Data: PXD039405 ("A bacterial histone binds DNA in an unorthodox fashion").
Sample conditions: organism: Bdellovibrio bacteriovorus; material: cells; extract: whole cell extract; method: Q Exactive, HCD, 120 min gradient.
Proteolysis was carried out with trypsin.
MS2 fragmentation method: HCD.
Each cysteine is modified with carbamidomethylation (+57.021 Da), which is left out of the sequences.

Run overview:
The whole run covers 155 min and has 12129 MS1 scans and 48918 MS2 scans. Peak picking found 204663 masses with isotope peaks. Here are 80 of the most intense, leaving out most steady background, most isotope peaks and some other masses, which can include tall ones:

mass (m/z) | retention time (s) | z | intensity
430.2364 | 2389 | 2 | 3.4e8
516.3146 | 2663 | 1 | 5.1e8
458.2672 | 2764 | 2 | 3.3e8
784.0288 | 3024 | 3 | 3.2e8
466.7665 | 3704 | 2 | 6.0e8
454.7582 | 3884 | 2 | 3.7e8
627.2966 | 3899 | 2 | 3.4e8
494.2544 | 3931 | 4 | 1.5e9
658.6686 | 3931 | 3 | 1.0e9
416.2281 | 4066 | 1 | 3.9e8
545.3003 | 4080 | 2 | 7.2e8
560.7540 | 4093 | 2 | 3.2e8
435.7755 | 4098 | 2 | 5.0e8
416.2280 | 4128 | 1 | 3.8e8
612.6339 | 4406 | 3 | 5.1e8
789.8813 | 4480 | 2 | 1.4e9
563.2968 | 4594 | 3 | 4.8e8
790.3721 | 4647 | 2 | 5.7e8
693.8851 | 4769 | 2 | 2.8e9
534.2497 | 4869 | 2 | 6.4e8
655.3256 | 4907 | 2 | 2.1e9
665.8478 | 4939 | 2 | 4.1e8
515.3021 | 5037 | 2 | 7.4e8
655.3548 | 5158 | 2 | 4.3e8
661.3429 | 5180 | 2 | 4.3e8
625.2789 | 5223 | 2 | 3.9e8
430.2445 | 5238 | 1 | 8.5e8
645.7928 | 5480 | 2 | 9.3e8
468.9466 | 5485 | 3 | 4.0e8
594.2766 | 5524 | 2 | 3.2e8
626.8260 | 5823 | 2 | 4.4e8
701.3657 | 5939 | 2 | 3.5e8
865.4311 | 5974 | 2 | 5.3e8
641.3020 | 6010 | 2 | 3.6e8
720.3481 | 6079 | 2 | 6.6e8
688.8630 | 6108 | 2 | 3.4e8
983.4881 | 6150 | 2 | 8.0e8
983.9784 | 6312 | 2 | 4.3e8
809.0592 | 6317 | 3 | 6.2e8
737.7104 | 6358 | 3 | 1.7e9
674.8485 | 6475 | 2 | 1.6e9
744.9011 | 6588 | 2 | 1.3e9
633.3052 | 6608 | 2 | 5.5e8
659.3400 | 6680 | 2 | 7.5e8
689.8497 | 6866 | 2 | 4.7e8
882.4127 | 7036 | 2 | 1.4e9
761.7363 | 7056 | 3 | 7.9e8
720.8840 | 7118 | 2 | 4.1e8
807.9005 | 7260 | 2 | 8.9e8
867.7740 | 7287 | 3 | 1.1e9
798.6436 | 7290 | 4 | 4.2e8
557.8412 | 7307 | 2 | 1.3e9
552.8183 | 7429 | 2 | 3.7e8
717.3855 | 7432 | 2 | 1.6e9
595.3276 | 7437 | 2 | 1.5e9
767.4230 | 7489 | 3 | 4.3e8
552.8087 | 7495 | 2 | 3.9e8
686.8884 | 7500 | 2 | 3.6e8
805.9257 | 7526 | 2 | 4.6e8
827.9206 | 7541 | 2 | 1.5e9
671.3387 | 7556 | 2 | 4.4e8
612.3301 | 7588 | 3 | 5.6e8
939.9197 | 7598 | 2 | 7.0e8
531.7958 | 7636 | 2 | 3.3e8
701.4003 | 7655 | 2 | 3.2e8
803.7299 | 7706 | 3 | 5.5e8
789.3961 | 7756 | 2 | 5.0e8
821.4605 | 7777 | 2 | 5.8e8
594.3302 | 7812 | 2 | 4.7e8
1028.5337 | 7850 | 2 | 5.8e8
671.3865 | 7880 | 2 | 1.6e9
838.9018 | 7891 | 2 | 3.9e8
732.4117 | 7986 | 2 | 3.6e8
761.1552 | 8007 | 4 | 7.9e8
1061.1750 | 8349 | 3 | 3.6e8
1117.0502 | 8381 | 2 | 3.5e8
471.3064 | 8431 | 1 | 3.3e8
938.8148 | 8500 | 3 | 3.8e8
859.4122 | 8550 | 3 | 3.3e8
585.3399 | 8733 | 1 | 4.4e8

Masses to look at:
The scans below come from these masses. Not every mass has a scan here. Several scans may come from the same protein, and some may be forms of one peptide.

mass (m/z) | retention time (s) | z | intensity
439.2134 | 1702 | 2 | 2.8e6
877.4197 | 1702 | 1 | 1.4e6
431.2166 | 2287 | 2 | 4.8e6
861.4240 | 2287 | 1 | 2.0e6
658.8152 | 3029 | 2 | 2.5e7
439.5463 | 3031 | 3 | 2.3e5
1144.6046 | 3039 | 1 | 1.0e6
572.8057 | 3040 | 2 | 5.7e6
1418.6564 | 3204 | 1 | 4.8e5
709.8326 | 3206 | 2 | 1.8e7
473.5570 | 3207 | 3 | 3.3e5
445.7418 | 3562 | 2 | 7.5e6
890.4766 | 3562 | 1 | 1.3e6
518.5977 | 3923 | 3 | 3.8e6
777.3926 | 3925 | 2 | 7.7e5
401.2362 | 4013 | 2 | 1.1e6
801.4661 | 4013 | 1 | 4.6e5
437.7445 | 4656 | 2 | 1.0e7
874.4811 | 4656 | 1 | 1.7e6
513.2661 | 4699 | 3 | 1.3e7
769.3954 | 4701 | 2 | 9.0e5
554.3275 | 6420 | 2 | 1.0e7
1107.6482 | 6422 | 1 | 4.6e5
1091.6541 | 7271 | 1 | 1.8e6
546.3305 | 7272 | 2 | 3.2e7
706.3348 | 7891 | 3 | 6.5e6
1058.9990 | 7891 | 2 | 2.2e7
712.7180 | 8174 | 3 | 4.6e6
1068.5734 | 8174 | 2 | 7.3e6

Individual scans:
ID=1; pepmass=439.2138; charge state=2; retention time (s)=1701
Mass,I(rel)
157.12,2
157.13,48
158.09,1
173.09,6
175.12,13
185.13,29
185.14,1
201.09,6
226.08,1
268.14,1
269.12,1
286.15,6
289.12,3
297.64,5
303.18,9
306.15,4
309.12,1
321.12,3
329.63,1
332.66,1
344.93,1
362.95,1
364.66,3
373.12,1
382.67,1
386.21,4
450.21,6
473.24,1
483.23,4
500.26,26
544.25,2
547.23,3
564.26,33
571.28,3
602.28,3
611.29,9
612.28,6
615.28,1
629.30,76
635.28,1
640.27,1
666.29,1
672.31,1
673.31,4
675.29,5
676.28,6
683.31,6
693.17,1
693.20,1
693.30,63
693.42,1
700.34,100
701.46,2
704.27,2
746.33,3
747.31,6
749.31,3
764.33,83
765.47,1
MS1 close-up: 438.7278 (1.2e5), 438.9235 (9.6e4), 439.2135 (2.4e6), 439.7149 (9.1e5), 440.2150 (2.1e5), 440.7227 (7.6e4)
Annotation:
y1	175.12
y2	303.18
y3	450.21
y4	564.26
y5	693.30
y6	764.33
y6(2+)	382.67
b2	185.13
y1-NH3	158.09
y2-NH3	286.15
y3-CH4SO	386.21
y4-CH4SO	500.26
y4-NH3	547.23
y5-CH4SO	629.30
y5-H2O	675.29
y6-CH4SO	700.34
y6-H2O	746.33
y6-NH3	747.31
a2	157.13
int AE-CO	173.09
int AE	201.09
Best match: IAENM(ox)QR, very strong

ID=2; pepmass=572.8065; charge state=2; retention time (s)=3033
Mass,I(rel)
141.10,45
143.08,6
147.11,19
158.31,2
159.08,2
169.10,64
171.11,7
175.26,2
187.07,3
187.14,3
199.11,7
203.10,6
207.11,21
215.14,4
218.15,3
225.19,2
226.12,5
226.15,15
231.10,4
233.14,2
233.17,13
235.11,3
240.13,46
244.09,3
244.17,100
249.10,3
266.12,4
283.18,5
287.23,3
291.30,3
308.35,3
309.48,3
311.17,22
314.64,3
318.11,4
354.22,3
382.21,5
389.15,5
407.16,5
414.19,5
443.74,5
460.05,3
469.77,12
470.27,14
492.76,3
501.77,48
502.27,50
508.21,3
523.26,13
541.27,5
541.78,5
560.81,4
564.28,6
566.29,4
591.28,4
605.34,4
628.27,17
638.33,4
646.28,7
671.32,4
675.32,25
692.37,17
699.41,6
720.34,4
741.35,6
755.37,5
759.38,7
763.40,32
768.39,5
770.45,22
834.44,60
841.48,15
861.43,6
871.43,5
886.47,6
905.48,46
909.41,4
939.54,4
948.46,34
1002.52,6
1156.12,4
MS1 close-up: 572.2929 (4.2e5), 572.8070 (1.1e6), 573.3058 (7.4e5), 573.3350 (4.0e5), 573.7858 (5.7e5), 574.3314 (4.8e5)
Annotation:
y1	147.11
y2	244.17
y5	605.34
y6	692.37
y7	763.40
y8	834.44
y9	905.48
y10	1002.52
y10(2+)	501.77
b2	143.08
b3	240.13
b4	311.17
b5	382.21
y2-H2O	226.15
y7-CH4SO	699.41
y9-CH4SO	841.48
y10-CH4SO(2+)	469.77
y10-H2O(2+)	492.76
a4	283.18
int AP-CO	141.10
int AS	159.08
int AP	169.10
int TI-CO	187.14
int TI	215.14
int ASM(ox)T	407.16
y10-CH4SO(2+)+i	470.27
y10(2+)+i	502.27
Best match: AAPAAASM(ox)TIPK, very strong

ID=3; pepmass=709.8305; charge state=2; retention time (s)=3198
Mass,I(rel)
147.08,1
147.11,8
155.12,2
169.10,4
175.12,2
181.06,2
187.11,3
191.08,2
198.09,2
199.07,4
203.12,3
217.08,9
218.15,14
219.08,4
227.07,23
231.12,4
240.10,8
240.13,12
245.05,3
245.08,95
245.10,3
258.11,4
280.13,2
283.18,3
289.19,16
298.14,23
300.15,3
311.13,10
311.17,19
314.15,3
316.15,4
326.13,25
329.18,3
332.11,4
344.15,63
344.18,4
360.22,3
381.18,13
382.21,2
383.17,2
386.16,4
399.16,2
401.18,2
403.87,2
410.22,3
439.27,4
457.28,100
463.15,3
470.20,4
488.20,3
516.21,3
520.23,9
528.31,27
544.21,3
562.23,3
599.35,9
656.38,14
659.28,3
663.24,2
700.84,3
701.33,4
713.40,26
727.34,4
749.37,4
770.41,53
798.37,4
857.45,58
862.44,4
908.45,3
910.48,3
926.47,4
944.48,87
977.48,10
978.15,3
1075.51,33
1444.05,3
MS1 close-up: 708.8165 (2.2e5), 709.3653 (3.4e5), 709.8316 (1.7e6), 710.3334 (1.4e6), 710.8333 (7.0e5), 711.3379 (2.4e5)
Annotation:
y1	147.11
y2	218.15
y3	289.19
y4	360.22
y5	457.28
y6	528.31
y7	599.35
y9	713.40
y10	770.41
y11	857.45
y12	944.48
y13	1075.51
b2	245.08
b3	344.15
y12-H2O	926.47
b2-H2O	227.07
b3-H2O	326.13
b5-H2O	544.21
a2	217.08
a3	316.15
int AP	169.10
int MS-CO	191.08
int VM-CO	203.12
int MS	219.08
int VM	231.12
int AAP	240.13
int AAPA	311.17
Best match: EDVMSSGGGAAPAAAK, very strong

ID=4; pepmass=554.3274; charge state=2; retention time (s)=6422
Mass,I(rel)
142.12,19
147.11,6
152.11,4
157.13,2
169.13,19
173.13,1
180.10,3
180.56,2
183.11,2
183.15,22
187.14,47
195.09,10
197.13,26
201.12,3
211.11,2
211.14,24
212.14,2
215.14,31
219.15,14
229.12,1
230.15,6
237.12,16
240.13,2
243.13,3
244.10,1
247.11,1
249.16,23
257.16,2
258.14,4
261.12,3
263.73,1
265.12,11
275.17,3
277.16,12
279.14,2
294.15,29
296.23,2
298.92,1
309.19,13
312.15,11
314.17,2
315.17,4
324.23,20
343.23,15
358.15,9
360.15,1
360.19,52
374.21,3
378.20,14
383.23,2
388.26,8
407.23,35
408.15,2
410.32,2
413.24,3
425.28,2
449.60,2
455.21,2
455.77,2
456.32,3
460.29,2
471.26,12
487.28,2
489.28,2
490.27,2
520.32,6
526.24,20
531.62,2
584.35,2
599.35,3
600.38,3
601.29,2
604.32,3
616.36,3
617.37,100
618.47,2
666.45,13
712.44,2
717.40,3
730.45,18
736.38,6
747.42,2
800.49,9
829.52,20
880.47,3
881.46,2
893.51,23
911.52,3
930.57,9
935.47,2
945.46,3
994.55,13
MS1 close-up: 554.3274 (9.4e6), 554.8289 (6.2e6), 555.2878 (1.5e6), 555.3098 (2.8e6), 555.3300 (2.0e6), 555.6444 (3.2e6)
Annotation:
y1	147.11
y2	294.15
y3	407.23
y4	520.32
y5	617.37
y5(2+)	309.19
y6	730.45
y7	893.51
y8	994.55
b2	215.14
b3	378.20
y2-CH4SO	230.15
y3-CH4SO	343.23
y6-CH4SO	666.45
y7-CH4SO	829.52
y8-CH4SO	930.57
b2-H2O	197.13
b3-H2O	360.19
a2	187.14
int LP-CO	183.15
int LP	211.14
int TY-CO	237.12
int TY-H2O	247.11
int YL-CO	249.16
int IM(ox)	261.12
int TY	265.12
int YL	277.16
int LPI	324.23
int YLP	374.21
int PIIM(ox)	471.26
Best match: ITYLPIIM(ox)K, very strong

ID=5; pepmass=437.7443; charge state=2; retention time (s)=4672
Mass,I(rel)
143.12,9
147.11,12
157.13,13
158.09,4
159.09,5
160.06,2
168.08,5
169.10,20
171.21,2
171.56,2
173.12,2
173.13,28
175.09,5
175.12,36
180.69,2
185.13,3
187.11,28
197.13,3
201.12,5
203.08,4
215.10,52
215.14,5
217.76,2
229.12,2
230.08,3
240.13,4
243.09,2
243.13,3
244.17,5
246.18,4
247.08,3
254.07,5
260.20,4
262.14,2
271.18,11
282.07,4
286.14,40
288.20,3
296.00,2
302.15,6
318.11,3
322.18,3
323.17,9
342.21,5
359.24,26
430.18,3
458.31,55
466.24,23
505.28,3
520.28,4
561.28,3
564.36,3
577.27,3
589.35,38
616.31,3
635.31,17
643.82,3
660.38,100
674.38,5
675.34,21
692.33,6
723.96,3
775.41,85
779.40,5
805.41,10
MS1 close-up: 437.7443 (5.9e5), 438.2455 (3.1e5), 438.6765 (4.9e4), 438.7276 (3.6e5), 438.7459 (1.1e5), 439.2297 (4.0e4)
Annotation:
y1	175.12
y2	288.20
y3	359.24
y4	458.31
y5	589.35
y6	660.38
y7	775.41
b2	215.10
b3	286.14
y1-NH3	158.09
y2-NH3	271.18
y3-NH3	342.21
y6-NH3(2+)	322.18
a2	187.11
int AL-CO	157.13
int AM-CO	175.09
int AL	185.13
int AM	203.08
int AMV	302.15
int DAM	318.11
Best match: VDAMVALR, very strong

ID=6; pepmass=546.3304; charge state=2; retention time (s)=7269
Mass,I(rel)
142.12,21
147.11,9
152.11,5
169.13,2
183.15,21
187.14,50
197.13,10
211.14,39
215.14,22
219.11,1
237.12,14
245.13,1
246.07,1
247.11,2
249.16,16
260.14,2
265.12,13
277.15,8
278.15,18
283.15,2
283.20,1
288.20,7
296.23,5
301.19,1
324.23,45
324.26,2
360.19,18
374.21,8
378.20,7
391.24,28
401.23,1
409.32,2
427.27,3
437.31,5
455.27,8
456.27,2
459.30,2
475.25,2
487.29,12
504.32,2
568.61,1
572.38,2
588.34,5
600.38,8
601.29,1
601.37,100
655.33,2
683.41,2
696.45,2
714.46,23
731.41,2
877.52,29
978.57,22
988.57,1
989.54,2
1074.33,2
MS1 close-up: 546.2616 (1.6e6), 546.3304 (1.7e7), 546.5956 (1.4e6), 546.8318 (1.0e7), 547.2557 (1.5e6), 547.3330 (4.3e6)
Against scan 4, this peptide measures about 15.99 Da lighter. Shared peaks include that scan's b2, b3 and y1. Moved by the same mass, divided by the ion's charge: that scan's y2 to 278.15, y3 to 391.24, y4 to 504.32, y5 to 601.37, y5(2+) to 301.19.
Annotation:
y1	147.11
y2	278.15
y3	391.24
y4	504.32
y5	601.37
y5(2+)	301.19
y6	714.46
y7	877.52
y8	978.57
b2	215.14
b3	378.20
b5	588.34
y2-H2O	260.14
y3-NH3	374.21
y4-NH3	487.29
b2-H2O	197.13
b3-H2O	360.19
b6-H2O	683.41
a2	187.14
int LP-CO	183.15
int LP	211.14
int TY-CO	237.12
int IM	245.13
int TY-H2O	247.11
int YL-CO	249.16
int TY	265.12
int YL	277.15
int LPI	324.23
int LPII	437.31
int PIIM	455.27
int TYLP	475.25
Best match: ITYLPIIMK, very strong

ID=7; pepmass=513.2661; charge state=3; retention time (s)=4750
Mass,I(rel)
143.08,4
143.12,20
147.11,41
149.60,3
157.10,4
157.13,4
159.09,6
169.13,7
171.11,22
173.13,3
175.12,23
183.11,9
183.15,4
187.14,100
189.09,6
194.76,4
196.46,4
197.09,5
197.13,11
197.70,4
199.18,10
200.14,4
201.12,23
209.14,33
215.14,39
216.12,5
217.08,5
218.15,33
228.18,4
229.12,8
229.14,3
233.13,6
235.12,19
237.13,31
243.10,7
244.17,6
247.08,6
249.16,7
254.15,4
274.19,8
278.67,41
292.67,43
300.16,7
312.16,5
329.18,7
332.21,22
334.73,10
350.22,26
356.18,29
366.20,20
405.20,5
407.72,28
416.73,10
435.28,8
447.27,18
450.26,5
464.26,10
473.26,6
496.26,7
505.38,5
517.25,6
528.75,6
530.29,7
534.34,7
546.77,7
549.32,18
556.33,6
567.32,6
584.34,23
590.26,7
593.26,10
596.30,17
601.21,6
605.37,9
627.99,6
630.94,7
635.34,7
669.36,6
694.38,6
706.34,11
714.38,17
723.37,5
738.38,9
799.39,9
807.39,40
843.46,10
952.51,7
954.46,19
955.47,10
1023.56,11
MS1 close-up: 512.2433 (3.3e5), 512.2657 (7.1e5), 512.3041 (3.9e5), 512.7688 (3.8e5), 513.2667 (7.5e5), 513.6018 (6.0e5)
Annotation:
y1	147.11
y2	218.15
y5	593.26
y6	706.34
y7	807.39
y8	954.46
b2	237.13
b3	350.22
b4	447.27
b5	584.34
b5(2+)	292.67
b6(2+)	366.20
b7(2+)	416.73
b8(2+)	473.26
b10(2+)	596.30
y2-H2O	200.14
y2-NH3	201.12
y3-H2O	329.18
b3-H2O	332.21
b7-H2O(2+)	407.72
b8-H2O(2+)	464.26
a2	209.14
int TI-CO	187.14
int TI-H2O	197.13
int TI	215.14
int PH	235.12
Best match: HVIPHFTIMDEAK, very strong

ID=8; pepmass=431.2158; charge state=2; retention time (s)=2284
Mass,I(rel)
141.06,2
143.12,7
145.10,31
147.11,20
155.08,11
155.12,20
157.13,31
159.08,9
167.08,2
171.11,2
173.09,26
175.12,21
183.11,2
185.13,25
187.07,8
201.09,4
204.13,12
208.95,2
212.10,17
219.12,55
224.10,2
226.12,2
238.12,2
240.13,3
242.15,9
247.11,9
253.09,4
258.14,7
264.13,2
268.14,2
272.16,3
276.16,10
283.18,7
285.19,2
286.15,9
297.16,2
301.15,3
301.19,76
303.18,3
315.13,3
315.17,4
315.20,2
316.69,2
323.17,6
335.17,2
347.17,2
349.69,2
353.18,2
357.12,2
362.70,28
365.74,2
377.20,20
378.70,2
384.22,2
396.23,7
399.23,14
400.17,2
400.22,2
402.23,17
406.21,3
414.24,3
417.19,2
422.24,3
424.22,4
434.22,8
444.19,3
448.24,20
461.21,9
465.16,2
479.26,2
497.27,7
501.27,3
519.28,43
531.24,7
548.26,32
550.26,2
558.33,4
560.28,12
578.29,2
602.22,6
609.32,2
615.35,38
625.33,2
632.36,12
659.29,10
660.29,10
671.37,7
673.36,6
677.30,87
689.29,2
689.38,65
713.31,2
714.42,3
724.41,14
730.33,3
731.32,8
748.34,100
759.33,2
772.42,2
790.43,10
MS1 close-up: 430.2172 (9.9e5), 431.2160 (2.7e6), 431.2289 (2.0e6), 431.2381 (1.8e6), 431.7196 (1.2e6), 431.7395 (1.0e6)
Compared with scan 1, the neutral mass is about 16.00 Da lighter. The peaks in common include that scan's b2, y1 and y2. Moved by the same mass: that scan's y3 to 434.22, y4 to 548.26, y5 to 677.30, y6 to 748.34.
Annotation:
y1	175.12
y2	303.18
y3	434.22
y4	548.26
y5	677.30
y6	748.34
b2	185.13
y2-NH3	286.15
y3-NH3	417.19
y4-NH3	531.24
y5-H2O	659.29
y6-H2O	730.33
a2	157.13
int AEN	315.13
Best match: IAENMQR, very strong
Apparently also in the isolation window: ATGLAATEK/2 at m/z 431.24, with y1 147.11, b2 173.09, y2 276.16, y3 377.20, b5 414.24, y4 448.24, y5 519.28, y6 632.36, y7 689.38, y8 790.43

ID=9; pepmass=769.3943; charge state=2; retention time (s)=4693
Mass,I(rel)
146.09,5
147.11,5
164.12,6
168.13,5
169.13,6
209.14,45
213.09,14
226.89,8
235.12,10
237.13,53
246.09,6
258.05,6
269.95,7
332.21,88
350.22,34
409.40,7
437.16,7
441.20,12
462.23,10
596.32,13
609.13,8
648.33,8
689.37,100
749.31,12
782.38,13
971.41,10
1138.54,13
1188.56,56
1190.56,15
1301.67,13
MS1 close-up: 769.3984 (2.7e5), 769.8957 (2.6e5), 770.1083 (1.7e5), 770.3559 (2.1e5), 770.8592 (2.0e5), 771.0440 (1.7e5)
The same neutral mass as scan 7, in a different charge state. Recurring here: scan 7's b2, b3 and y1.
Annotation:
y1	147.11
y4	462.23
y10	1188.56
y11	1301.67
b2	237.13
b3	350.22
b3-H2O	332.21
a2	209.14
int PH	235.12
Best match: HVIPHFTIMDEAK, strong

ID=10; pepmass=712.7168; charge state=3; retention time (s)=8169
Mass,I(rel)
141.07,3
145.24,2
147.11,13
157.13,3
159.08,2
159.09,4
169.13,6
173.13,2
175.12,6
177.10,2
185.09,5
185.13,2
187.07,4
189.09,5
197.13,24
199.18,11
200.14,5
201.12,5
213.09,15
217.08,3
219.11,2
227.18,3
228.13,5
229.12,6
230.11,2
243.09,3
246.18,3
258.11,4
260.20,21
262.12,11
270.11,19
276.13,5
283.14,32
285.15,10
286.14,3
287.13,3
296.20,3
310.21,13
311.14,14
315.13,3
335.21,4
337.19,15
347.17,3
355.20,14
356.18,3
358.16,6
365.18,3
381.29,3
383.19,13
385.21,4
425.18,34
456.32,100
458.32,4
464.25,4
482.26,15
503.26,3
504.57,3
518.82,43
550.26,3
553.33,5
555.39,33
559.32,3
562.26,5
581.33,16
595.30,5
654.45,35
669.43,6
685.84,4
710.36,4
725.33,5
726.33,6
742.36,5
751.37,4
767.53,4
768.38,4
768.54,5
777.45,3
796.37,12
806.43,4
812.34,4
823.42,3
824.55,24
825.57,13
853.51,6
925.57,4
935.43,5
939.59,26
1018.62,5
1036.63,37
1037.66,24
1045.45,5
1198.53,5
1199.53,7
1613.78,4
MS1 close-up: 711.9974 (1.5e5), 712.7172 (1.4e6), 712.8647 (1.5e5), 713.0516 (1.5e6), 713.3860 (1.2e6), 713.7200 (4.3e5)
Annotation:
y1	147.11
y2	260.20
y4	456.32
y5	555.39
y6	654.45
y7	767.53
y8	824.55
y9	939.59
y10	1036.63
y10(2+)	518.82
b2	311.14
b3	425.18
b5	595.30
b6	742.36
b6-NH3	725.33
b7-NH3	796.37
a2	283.14
int AD-CO	159.08
int VP-CO	169.13
int PN(deam)-CO	185.09
int AD	187.07
int DT-CO	189.09
int VP	197.13
int NI-CO	200.14
int PN(deam)	213.09
int DT	217.08
int FA	219.11
int NI	228.13
int AAD	258.11
int FN	262.12
int PN(deam)G	270.11
int GFA	276.13
int NIG	285.15
int N(deam)GL	286.14
int VVP	296.20
int PVI	310.21
int GFAA	347.17
int PN(deam)GL	383.19
int N(deam)GLV	385.21
int PN(deam)GLV	482.26
int PN(deam)GLVV	581.33
Best match: YFNIGFAADTPN(deam)GLVVPVIK, strong

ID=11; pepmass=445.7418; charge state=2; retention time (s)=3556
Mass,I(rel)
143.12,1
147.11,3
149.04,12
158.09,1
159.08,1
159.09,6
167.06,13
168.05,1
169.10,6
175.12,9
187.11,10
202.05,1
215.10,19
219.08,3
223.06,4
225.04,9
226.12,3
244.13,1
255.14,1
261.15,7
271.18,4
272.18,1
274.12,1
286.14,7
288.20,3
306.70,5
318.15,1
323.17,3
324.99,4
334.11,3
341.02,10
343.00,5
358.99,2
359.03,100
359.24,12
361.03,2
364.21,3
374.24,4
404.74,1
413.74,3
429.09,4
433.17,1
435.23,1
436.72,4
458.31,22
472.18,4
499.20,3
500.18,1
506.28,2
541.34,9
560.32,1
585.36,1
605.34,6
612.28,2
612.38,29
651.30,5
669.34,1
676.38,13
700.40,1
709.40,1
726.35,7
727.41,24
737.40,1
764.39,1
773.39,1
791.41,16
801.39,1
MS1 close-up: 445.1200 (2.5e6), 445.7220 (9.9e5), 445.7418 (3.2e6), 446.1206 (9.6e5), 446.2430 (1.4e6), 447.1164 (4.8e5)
Against scan 5, this peptide measures about 16.00 Da heavier. The peaks in common include scan 5's b2, b3, y1, y2, y3 and y4. Shifted by that mass: scan 5's y5 to 605.34, y6 to 676.38, y7 to 791.41.
Annotation:
y1	175.12
y2	288.20
y3	359.24
y4	458.31
y5	605.34
y6	676.38
y7	791.41
b2	215.10
b3	286.14
b4	433.17
y1-NH3	158.09
y2-NH3	271.18
y5-CH4SO	541.34
y6-CH4SO	612.38
y7-CH4SO	727.41
y7-H2O	773.39
a2	187.11
precursor-CH4SO(2+)	413.74
int AM(ox)V	318.15
int DAM(ox)	334.11
Best match: VDAM(ox)VALR, very strong

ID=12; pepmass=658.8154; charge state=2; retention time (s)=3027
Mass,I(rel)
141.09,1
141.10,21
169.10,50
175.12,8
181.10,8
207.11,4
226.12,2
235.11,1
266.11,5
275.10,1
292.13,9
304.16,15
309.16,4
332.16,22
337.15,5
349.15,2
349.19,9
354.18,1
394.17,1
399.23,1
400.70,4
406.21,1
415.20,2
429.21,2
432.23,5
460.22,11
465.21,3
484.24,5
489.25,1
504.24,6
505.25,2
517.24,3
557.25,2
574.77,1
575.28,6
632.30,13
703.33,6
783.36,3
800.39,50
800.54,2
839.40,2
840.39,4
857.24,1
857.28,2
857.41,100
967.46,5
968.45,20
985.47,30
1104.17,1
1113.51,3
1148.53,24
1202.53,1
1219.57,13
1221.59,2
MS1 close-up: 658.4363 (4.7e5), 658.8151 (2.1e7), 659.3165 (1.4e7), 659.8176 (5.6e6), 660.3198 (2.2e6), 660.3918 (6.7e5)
Annotation:
y1	175.12
y2	304.16
y4	504.24
y5	575.28
y6	632.30
y7	703.33
y8	800.39
y8(2+)	400.70
y9	857.41
y9(2+)	429.21
y10	985.47
y11	1148.53
y11(2+)	574.77
y12	1219.57
b2	169.10
b3	332.16
b4	460.22
b5	517.24
y3-H2O	415.20
y8-NH3	783.36
y9-H2O	839.40
y9-NH3	840.39
y10-H2O	967.46
y10-NH3	968.45
y10-H2O(2+)	484.24
y12-NH3	1202.53
a2	141.10
a4	432.23
a5	489.25
int AY-CO	207.11
int GPA	226.12
int AY	235.11
int YQ	292.13
int YQG	349.15
int QGPA	354.18
Best match: PAYQGPAGAAEER, very strong

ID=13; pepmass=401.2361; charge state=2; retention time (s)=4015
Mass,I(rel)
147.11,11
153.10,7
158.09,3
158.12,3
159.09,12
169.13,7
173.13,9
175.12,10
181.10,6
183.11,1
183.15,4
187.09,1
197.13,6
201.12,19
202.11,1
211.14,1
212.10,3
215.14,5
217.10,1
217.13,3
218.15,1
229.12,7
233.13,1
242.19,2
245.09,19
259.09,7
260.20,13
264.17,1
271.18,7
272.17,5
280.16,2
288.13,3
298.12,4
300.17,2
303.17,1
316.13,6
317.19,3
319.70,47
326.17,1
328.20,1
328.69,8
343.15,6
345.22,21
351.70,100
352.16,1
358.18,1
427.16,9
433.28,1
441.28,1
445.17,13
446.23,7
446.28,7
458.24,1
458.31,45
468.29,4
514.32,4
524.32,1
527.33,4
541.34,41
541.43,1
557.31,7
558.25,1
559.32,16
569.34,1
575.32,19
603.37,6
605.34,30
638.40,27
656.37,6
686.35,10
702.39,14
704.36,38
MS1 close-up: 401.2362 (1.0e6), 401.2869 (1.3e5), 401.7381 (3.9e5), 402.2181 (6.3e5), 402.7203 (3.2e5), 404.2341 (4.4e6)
Annotation:
y1	175.12
y3	345.22
y4	458.31
y5	605.34
y5(2+)	303.17
y6	702.39
y6(2+)	351.70
b2	197.13
y1-NH3	158.09
y2-NH3	271.18
y3-NH3	328.20
y4-NH3	441.28
y5-CH4SO	541.34
y6-CH4SO	638.40
y6-CH4SO(2+)	319.70
a2	169.13
int PM(ox)I	358.18
Best match: VPM(ox)IGIR, very strong

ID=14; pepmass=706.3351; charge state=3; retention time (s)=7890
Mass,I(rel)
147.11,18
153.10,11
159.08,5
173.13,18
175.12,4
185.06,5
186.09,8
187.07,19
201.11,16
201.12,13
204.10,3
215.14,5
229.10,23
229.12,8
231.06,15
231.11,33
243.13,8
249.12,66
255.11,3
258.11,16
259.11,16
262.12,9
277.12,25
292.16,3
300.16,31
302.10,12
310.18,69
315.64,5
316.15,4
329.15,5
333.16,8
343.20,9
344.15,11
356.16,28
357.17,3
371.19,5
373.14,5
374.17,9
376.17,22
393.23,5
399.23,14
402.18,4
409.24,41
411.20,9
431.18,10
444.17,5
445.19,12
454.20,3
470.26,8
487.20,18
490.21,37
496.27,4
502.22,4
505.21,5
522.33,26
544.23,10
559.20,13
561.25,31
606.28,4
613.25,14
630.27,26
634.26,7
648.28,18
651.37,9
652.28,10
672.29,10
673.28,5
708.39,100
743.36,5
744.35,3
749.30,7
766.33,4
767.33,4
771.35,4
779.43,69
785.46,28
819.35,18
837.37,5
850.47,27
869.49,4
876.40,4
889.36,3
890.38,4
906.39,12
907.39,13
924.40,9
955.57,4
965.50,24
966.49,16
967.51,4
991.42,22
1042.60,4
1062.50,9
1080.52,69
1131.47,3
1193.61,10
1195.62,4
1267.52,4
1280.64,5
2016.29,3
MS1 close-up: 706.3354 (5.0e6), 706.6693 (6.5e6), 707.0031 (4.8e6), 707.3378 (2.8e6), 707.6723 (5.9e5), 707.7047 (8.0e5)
Annotation:
y1	147.11
y2	310.18
y3	409.24
y4	522.33
y5	651.37
y6	708.39
y7	779.43
y8	850.47
y9	965.50
y10	1080.52
y11	1193.61
y12	1280.64
b2	277.12
b3	374.17
b4	505.21
b5	652.28
b6	766.33
b7	837.37
b8	924.40
b11	1267.52
y2-H2O	292.16
y10-H2O	1062.50
b2-H2O	259.11
b3-H2O	356.16
b4-H2O	487.20
b5-H2O	634.26
b6-NH3	749.30
b7-H2O	819.35
b8-H2O	906.39
a2	249.12
int AS	159.08
int SI-CO	173.13
int DA	187.07
int PM-CO	201.11
int SI	201.12
int EL-CO	215.14
int PM	229.10
int ID	229.12
int DD	231.06
int EL	243.13
int DAA	258.11
int FN	262.12
int GEL	300.16
int DDA	302.10
int SID	316.15
int AAGE	329.15
int FNA	333.16
int IDD	344.15
int AGEL	371.19
int DDAA	373.14
int FPM	376.17
int GELV	399.23
int SIDD	431.18
int PMFN	490.21
int PMFNA	561.25
int PMFNAS	648.28
Best match: EFPMFNASIDDAAGELVYK, weak; EFPMFNASIDDAAGEIVYK, weak
The sequence fits with Ile and with Leu.

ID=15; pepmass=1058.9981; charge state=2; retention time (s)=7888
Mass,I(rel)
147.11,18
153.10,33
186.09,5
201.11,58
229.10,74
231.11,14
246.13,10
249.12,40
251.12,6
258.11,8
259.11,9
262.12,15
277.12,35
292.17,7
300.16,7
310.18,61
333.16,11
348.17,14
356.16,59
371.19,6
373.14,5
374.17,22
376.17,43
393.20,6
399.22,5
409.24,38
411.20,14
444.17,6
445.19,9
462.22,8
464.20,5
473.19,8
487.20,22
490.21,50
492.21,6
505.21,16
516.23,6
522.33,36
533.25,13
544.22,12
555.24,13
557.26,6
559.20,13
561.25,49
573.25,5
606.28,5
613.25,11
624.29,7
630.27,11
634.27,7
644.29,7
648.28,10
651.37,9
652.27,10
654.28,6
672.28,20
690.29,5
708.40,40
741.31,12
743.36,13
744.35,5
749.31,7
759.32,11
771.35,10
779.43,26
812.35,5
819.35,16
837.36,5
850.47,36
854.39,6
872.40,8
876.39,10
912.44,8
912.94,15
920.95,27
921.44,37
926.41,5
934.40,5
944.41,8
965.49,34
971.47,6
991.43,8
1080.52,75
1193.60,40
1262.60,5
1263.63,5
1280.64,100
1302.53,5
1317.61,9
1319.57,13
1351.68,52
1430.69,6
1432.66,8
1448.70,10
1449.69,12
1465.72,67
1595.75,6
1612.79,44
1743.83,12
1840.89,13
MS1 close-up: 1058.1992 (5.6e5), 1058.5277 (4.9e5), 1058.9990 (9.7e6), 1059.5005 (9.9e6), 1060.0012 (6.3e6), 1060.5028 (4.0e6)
Annotation:
y1	147.11
y2	310.18
y3	409.24
y4	522.33
y5	651.37
y6	708.40
y7	779.43
y8	850.47
y9	965.49
y10	1080.52
y11	1193.60
y12	1280.64
y13	1351.68
y14	1465.72
y15	1612.79
y16	1743.83
y17	1840.89
y17(2+)	920.95
b2	277.12
b3	374.17
b4	505.21
b7	837.36
y2-H2O	292.17
y14-NH3	1448.70
y15-NH3	1595.75
y17-NH3(2+)	912.44
b2-H2O	259.11
b3-H2O	356.16
b4-H2O	487.20
b5-H2O	634.27
b7-H2O	819.35
a2	249.12
int NA	186.09
int PM-CO	201.11
int PM	229.10
int DAA	258.11
int FN	262.12
int GEL	300.16
int FNA	333.16
int AGEL	371.19
int DDAA	373.14
int FPM	376.17
int GELV	399.22
int MFNA	464.20
int PMFN	490.21
int PMFNA	561.25
int PMFNAS	648.28
y17-NH3(2+)+i	912.94
y17(2+)+i	921.44
Best match: EFPMFNASIDDAAGELVYK, weak; EFPMFNASIDDAAGEIVYK, weak
The sequence fits with Ile and with Leu.

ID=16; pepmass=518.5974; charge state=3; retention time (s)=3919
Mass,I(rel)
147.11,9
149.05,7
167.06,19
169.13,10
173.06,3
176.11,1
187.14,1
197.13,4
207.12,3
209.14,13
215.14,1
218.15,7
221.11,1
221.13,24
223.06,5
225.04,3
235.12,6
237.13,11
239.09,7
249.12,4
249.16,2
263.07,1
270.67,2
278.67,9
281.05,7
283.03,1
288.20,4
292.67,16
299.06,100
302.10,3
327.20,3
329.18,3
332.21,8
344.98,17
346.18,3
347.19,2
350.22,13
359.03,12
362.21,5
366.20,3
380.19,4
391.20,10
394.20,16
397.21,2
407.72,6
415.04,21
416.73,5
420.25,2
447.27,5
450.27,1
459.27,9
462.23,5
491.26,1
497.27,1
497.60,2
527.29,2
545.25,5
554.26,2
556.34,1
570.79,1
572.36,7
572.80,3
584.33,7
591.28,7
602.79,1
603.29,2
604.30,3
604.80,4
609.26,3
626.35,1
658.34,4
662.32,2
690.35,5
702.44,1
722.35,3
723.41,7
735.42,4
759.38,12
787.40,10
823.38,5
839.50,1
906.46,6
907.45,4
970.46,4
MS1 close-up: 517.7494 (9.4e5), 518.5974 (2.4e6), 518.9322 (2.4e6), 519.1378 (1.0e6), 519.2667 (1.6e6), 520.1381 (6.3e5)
Against scan 7, this peptide measures about 15.99 Da heavier. The peaks in common include that scan's b3, b4, b5, b5(2+), b6(2+), b7(2+), y1 and y2. Shifted by that mass, divided by the ion's charge: that scan's b10(2+) to 604.30, y5 to 609.26, y6 to 722.35, y7 to 823.38, y8 to 970.46.
Annotation:
y1	147.11
y2	218.15
y3	347.19
y5	609.26
y6	722.35
y7	823.38
y8	970.46
y9(2+)	554.26
y10(2+)	602.79
b2	237.13
b3	350.22
b4	447.27
b5	584.33
b5(2+)	292.67
b6(2+)	366.20
b7(2+)	416.73
b10(2+)	604.30
y3-H2O	329.18
y6-CH4SO	658.34
y8-CH4SO	906.46
y9-H2O(2+)	545.25
y10-CH4SO(2+)	570.79
b3-H2O	332.21
b7-H2O(2+)	407.72
a2	209.14
a5	556.34
precursor-CH4SO(3+)	497.27
int FTI	362.21
precursor-CH4SO(3+)+i	497.60
b10(2+)+i	604.80
Best match: HVIPHFTIM(ox)DEAK, very strong

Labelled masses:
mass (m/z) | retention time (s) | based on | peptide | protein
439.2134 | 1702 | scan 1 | IAENM(ox)QR | pdhC
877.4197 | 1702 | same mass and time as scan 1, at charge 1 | IAENM(ox)QR | pdhC
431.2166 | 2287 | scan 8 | IAENMQR | pdhC
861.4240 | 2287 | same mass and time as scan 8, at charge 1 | IAENMQR | pdhC
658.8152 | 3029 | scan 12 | PAYQGPAGAAEER | pdhC
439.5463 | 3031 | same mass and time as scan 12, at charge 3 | PAYQGPAGAAEER | pdhC
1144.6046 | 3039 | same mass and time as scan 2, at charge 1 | AAPAAASM(ox)TIPK | pdhC
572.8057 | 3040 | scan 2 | AAPAAASM(ox)TIPK | pdhC
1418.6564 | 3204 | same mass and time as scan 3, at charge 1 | EDVMSSGGGAAPAAAK | pdhC
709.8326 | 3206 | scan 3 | EDVMSSGGGAAPAAAK | pdhC
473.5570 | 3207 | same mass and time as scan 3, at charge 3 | EDVMSSGGGAAPAAAK | pdhC
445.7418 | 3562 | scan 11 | VDAM(ox)VALR | pdhC
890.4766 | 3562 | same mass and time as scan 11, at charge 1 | VDAM(ox)VALR | pdhC
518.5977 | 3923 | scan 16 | HVIPHFTIM(ox)DEAK | pdhC
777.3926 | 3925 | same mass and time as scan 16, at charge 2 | HVIPHFTIM(ox)DEAK | pdhC
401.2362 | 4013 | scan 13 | VPM(ox)IGIR | pdhC
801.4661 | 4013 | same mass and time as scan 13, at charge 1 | VPM(ox)IGIR | pdhC
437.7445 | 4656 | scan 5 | VDAMVALR | pdhC
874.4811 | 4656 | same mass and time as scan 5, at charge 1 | VDAMVALR | pdhC
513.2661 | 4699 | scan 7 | HVIPHFTIMDEAK | pdhC
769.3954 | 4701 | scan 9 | HVIPHFTIMDEAK | pdhC
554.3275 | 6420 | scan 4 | ITYLPIIM(ox)K | pdhC
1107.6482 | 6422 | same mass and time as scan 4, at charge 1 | ITYLPIIM(ox)K | pdhC
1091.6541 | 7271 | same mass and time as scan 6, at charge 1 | ITYLPIIMK | pdhC
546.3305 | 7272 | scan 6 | ITYLPIIMK | pdhC
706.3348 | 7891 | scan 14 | EFPMFNASIDDAAGELVYK (I or L uncertain) | pdhC
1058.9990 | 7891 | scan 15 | EFPMFNASIDDAAGELVYK (I or L uncertain) | pdhC
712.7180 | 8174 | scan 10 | YFNIGFAADTPN(deam)GLVVPVIK | pdhC
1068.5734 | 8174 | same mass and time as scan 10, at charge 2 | YFNIGFAADTPN(deam)GLVVPVIK | pdhC

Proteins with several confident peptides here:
- Scans 1, 2, 3, 4, 5, 6, 7, 8, 9, 10, 11, 12, 13, 14, 15 and 16: 10 peptides of Dihydrolipoamide acetyltransferase component of pyruvate dehydrogenase complex (pdhC, Q6MPR6). These scans cover residues 274-321, 324-330, 333-353, 367-375, 383-401 and 403-422 of its 543 residues.